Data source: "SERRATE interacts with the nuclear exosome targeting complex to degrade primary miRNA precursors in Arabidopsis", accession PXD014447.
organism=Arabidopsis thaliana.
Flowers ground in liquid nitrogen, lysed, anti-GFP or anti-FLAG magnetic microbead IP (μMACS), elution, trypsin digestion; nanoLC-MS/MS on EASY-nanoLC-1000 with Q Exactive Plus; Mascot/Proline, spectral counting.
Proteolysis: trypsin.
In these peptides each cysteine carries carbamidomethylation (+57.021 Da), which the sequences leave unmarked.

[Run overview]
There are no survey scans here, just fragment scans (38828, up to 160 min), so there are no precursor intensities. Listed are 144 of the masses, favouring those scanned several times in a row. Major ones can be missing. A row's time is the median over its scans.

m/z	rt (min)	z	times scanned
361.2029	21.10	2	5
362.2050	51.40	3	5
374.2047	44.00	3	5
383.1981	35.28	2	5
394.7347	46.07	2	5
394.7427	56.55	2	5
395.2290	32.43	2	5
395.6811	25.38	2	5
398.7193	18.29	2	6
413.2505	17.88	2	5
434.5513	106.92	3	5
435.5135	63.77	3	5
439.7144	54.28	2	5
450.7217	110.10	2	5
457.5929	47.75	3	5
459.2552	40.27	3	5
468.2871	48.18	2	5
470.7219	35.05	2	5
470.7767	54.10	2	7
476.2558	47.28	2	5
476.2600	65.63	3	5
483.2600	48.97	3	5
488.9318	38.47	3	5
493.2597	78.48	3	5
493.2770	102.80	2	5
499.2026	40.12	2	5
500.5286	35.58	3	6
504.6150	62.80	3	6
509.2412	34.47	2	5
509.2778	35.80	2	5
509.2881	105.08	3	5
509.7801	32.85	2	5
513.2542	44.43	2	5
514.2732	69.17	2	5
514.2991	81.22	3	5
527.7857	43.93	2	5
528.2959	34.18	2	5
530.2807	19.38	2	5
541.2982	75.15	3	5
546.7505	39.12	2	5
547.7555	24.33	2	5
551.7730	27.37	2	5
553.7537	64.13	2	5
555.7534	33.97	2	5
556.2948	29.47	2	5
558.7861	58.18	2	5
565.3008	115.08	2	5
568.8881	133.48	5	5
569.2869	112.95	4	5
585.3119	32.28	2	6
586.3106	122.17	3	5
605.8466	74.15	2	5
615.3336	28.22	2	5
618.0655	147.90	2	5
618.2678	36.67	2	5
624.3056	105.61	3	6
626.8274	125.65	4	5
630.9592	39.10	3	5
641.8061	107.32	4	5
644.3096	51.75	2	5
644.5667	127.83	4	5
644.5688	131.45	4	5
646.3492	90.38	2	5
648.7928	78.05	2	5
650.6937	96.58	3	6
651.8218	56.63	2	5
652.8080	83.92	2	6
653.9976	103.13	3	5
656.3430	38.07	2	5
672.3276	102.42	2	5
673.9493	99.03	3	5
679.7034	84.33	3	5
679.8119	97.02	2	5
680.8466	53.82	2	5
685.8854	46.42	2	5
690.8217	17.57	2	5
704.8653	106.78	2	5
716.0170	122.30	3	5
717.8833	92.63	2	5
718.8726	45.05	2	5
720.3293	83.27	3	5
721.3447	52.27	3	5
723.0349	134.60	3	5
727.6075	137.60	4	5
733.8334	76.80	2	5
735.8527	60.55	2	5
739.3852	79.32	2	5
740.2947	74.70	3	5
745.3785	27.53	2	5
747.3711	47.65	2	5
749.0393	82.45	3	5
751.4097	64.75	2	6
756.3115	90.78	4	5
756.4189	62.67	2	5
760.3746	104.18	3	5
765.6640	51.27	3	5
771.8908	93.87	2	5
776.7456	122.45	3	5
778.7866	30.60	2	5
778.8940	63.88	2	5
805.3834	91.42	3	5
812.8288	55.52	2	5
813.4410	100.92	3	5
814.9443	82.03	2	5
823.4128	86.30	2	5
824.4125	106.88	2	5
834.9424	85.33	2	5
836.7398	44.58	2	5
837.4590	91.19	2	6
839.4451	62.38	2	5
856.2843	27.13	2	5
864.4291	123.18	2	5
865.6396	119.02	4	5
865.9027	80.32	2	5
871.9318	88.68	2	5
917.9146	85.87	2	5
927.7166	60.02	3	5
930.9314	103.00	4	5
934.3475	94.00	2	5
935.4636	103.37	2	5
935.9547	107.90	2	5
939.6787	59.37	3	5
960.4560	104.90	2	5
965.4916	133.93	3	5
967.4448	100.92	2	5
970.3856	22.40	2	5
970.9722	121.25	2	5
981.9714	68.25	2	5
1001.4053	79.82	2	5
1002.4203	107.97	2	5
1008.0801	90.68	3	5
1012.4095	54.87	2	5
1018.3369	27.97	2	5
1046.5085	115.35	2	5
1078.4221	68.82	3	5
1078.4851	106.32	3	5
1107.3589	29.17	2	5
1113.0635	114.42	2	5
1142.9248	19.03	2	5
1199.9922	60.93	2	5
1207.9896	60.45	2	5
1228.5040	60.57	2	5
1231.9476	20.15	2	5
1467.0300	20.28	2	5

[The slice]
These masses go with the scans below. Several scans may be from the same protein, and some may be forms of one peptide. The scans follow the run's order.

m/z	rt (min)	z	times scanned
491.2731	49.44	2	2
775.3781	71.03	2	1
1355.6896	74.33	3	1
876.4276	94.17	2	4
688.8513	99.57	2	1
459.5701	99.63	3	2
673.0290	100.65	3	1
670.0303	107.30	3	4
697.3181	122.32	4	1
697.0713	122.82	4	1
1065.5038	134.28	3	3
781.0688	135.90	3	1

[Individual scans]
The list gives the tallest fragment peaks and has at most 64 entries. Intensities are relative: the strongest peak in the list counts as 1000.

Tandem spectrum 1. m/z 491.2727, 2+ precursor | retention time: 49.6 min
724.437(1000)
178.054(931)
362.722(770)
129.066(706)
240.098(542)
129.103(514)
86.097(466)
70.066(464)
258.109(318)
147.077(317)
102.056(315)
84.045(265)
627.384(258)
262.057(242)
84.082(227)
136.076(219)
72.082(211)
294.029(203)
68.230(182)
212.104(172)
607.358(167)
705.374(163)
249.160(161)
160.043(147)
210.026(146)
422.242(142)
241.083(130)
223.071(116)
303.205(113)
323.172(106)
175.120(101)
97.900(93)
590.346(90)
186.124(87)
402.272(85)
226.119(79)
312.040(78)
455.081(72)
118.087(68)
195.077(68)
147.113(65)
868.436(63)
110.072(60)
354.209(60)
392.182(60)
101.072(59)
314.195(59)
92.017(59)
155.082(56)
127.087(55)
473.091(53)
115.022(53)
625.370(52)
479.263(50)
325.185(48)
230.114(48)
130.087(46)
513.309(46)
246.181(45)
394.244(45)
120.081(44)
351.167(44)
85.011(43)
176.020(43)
What each peak is: 118.09 y1, 246.18 y2, 303.21 y3, 402.27 y4, 627.38 y6, 314.20 y6^2, 724.44 y7, 362.72 y7^2, 258.11 b2, 513.31 y5-17, 354.21 y7-17^2, 240.10 b2-18, 241.08 b2-17, 102.06 a1, 230.11 a2, 323.17 QPP internal, 325.19 PQV internal, 422.24 PPQV internal, 479.26 PPQVG internal, 607.36 PPQVGK internal, 70.07 imm. P, 72.08 imm. V, 84.05 imm. E-18, 84.08 imm. K-17, 101.07 imm. Q
Possible peptides:
  EQPPQVGKV - 0.99
Protein: Alpha-xylosidase 1 (XYL1, Q9S7Y7)

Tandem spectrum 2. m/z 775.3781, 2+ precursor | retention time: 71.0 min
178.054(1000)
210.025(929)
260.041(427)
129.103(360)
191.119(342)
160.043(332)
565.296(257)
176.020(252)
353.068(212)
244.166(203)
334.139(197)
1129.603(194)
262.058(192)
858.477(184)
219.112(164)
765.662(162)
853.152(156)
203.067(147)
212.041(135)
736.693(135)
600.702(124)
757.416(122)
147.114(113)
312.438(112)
What each peak is: 147.11 y1, 244.17 y2, 858.48 y9, 1129.60 y12, 565.30 y12^2, 219.11 b2, 334.14 b3, 129.10 y1-18, 191.12 a2
Possible peptides:
  AFDSPSSSSANLAAPK - 0.90
Protein: Uncharacterized protein T9N14.2 (T9N14.2, Q9C7T8)

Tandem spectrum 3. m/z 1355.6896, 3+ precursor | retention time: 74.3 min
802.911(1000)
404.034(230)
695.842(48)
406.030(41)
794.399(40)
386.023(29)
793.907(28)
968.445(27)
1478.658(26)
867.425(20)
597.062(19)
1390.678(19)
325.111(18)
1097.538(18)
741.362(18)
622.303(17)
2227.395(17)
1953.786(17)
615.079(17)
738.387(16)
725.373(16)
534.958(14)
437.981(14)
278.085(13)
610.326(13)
What each peak is: nothing assigned
Possible peptides: none found

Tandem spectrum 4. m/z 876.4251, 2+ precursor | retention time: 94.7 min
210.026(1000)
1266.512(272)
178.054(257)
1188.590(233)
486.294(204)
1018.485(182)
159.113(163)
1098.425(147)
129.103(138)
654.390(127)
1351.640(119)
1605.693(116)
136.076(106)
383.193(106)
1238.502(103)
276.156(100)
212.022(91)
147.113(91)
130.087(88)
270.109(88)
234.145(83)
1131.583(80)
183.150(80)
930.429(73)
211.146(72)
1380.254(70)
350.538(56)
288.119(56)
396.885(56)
What each peak is: 147.11 y1, 1018.49 y10, 1131.58 y11, 1188.59 y12, 1351.64 y13, 288.12 b3, 129.10 y1-18, 130.09 y1-17, 270.11 b3-18, 383.19 b4-18, 136.08 imm. Y
Possible peptides:
  EASLYGLGENSQAN[+0.9840]GIK - 0.65
  EASLYGLGEN[+0.9840]SQANGIK - 0.15
  something unlisted - 0.20
The doubt is over which residue is modified.
Protein: Alpha-xylosidase 1 (XYL1, Q9S7Y7)

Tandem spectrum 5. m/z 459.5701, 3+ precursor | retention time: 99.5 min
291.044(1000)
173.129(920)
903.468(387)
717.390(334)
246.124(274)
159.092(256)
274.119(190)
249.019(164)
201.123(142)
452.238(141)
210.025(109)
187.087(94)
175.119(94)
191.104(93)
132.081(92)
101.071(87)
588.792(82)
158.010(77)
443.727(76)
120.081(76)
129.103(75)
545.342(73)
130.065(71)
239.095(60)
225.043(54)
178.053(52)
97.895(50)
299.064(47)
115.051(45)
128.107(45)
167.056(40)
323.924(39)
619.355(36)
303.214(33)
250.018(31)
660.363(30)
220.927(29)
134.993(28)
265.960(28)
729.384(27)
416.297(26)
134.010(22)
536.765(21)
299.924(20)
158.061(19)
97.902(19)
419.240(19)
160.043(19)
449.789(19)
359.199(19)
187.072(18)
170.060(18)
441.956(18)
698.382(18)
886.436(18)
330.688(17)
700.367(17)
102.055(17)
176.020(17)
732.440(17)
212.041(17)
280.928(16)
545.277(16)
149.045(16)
What each peak is: 175.12 y1, 303.21 y2, 416.30 y3, 545.34 y4, 660.36 y5, 330.69 y5^2, 717.39 y6, 359.20 y6^2, 903.47 y7, 452.24 y7^2, 545.28 y8^2, 588.79 y9^2, 201.12 b2, 700.37 y6-17, 886.44 y7-17, 443.73 y7-17^2, 536.77 y8-17^2, 173.13 a2, 246.12 SW-28 internal, 274.12 SW internal, 102.06 imm. E, 159.09 imm. W
Possible peptides:
  TVSWWGDEIKR - 0.99
Protein: Alpha-xylosidase 1 (XYL1, Q9S7Y7)

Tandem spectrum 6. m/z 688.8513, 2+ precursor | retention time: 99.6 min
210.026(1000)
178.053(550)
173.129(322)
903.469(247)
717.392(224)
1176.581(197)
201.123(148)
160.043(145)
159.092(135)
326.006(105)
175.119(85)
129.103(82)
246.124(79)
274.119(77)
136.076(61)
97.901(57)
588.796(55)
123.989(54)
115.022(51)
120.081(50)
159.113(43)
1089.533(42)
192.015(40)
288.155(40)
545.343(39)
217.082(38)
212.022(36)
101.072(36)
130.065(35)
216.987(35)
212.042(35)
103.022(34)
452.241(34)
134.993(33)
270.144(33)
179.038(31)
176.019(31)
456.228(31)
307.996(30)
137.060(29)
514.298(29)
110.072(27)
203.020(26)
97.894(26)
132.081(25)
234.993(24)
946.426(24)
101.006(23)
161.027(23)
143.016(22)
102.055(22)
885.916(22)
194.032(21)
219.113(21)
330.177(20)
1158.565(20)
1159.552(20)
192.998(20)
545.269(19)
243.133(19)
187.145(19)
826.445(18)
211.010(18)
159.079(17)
The same neutral mass as scan 5, at another charge and at about the same time. The peaks in common include that scan's b2, y1, y4, y6, y7, y7^2, y8^2 and y9^2.
What each peak is: 175.12 y1, 545.34 y4, 717.39 y6, 903.47 y7, 452.24 y7^2, 1089.53 y8, 545.27 y8^2, 1176.58 y9, 588.80 y9^2, 201.12 b2, 288.16 b3, 1158.57 y9-18, 1159.55 y9-17, 270.14 b3-18, 456.23 b4-18, 173.13 a2, 102.06 imm. E, 159.09 imm. W
Possible peptides:
  TVSWWGDEIKR - 0.99
Protein: Alpha-xylosidase 1 (XYL1, Q9S7Y7)

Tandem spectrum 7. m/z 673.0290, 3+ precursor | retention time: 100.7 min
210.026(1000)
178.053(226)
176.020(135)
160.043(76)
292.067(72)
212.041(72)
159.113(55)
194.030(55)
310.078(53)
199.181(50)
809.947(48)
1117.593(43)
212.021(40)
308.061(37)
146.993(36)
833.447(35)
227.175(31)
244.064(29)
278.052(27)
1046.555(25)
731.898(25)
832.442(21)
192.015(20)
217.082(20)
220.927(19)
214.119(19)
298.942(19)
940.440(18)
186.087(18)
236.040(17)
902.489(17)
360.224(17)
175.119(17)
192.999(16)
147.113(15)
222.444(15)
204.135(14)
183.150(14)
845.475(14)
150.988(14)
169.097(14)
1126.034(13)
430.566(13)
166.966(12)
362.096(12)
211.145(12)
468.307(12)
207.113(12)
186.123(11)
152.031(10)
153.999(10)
What each peak is: 147.11 y1, 731.90 y12^2, 809.95 y14^2, 845.48 y15^2, 902.49 y16^2, 214.12 b2, 186.12 a2
Possible peptides:
  VNNAGVANALIQHEWRPK - 0.75
  something unlisted - 0.25
Protein: Mitochondrial outer membrane protein porin 3 (VDAC3, Q9SMX3), if the peptide is right

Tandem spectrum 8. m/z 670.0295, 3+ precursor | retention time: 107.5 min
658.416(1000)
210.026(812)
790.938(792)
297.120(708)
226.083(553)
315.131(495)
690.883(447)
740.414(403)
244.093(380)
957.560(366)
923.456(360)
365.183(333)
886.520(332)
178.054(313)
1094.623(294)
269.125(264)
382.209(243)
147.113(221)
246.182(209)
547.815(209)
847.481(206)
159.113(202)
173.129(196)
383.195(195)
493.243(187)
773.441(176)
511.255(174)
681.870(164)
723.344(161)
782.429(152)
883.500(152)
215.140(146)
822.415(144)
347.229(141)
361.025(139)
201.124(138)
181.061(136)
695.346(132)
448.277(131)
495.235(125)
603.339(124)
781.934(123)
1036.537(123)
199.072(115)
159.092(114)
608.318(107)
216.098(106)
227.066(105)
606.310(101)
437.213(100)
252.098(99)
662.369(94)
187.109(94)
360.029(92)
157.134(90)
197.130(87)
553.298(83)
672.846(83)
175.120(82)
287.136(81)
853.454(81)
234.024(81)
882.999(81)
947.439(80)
What each peak is: 147.11 y1, 246.18 y2, 347.23 y3, 448.28 y4, 658.42 y6, 773.44 y7, 886.52 y8, 957.56 y9, 1094.62 y10, 547.82 y10^2, 662.37 y12^2, 690.88 y13^2, 740.41 y14^2, 790.94 y15^2, 847.48 y16^2, 883.00 y17^2, 244.09 b2, 315.13 b3, 681.87 y13-18^2, 781.93 y15-18^2, 782.43 y15-17^2, 226.08 b2-18, 227.07 b2-17, 297.12 b3-18, 511.26 b5-18, 216.10 a2, 287.14 a3, 173.13 TV-28 internal, 197.13 IT-18 internal, 201.12 TV internal, 215.14 IT internal, 437.21 HALD internal, 883.50 y17^2 iso1
Possible peptides:
  ENAITVGTQHALDPLTTVK - 0.99
Protein: Mitochondrial outer membrane protein porin 3 (VDAC3, Q9SMX3)

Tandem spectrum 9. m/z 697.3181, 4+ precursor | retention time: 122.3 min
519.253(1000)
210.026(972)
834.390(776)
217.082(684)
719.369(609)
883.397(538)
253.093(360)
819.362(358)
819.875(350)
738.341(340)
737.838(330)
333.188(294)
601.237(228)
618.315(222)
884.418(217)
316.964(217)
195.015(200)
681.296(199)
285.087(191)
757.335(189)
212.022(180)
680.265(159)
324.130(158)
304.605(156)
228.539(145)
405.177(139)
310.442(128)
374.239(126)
What each peak is: 333.19 y3, 519.25 y5, 618.32 y6, 719.37 y7, 834.39 y8, 253.09 b2, 324.13 b3, 601.24 b5, 681.30 b11^2, 737.84 b12^2, 819.36 b13^2, 883.40 b14^2, 217.08 DT internal, 738.34 b12^2 iso1
Possible peptides:
  DHANYYSPRQELYQWDTVADSAR as its M+1 isotope - 0.95
Protein: Alpha-xylosidase 1 (XYL1, Q9S7Y7)

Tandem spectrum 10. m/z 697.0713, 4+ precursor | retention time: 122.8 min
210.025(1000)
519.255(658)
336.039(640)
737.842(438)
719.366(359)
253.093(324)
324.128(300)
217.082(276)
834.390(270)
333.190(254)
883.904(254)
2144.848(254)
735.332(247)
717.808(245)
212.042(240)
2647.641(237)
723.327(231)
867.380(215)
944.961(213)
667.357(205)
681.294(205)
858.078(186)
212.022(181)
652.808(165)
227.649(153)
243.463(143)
What each peak is: 333.19 y3, 519.26 y5, 719.37 y7, 834.39 y8, 253.09 b2, 324.13 b3, 681.29 b11^2, 737.84 b12^2, 723.33 b17^3
Possible peptides:
  DHANYYSPRQELYQWDTVADSAR - 0.90
Protein: Alpha-xylosidase 1 (XYL1, Q9S7Y7)

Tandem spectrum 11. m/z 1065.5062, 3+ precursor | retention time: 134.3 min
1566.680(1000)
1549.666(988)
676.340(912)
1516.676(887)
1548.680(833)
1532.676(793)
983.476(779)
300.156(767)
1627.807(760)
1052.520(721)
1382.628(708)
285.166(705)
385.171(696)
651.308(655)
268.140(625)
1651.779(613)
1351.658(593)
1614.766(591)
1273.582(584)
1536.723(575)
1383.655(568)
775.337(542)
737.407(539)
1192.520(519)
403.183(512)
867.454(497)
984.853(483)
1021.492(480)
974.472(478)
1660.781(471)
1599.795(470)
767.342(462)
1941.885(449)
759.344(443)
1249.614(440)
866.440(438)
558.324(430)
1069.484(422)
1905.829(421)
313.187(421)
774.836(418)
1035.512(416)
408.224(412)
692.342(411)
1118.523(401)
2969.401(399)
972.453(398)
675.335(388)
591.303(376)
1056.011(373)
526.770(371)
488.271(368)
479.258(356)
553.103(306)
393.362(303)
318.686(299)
What each peak is: nothing assigned
Possible peptides: no peptide assigned

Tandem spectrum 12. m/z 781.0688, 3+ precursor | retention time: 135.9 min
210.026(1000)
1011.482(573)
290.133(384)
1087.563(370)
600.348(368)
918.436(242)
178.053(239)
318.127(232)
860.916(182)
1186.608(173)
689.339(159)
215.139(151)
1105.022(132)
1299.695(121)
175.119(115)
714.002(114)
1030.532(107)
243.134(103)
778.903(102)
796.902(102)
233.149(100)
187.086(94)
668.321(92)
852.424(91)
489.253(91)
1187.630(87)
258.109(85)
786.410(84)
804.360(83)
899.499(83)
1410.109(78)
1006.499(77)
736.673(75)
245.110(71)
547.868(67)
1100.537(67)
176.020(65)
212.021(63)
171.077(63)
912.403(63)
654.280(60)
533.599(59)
What each peak is: 175.12 y1, 600.35 y5, 786.41 y7, 899.50 y8, 1030.53 y9, 1087.56 y10, 1186.61 y11, 1299.70 y12, 778.90 y15^2, 243.13 b2, 654.28 b6-17, 215.14 a2, 258.11 DAA internal
Possible peptides:
  LENQDAIDAAIVGMLADPKEAR as its M+1 isotope - 0.55
  IENQDAIDAAIVGMLADPKEAR as its M+1 isotope - 0.30
I/L variants: identical fragment masses.
Protein: ATPase 11, plasma membrane-type (AHA11, Q9LV11) (or a close relative)

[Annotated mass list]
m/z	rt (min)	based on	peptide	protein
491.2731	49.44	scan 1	EQPPQVGKV	XYL1
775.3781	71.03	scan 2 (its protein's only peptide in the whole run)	AFDSPSSSSANLAAPK	T9N14.2 (rests on one peptide)
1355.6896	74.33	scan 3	unlabelled	-
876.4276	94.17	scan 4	EASLYGLGENSQAN[+0.9840]GIK (site uncertain)	XYL1
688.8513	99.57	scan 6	TVSWWGDEIKR	XYL1
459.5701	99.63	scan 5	TVSWWGDEIKR	XYL1
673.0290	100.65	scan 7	VNNAGVANALIQHEWRPK (uncertain)	VDAC3, if the peptide is right
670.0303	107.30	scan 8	ENAITVGTQHALDPLTTVK	VDAC3
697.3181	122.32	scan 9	DHANYYSPRQELYQWDTVADSAR as its M+1 isotope	XYL1
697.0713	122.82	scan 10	DHANYYSPRQELYQWDTVADSAR	XYL1
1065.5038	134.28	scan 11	unlabelled	-
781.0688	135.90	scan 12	LENQDAIDAAIVGMLADPKEAR as its M+1 isotope (I or L uncertain)	AHA11 (or a close relative)

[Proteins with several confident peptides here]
- Scans 1, 4, 5, 6, 9 and 10: 4 peptides of Alpha-xylosidase 1 (XYL1, Q9S7Y7). These scans cover residues 102-110, 174-190, 417-427 and 620-642 of its 915 residues.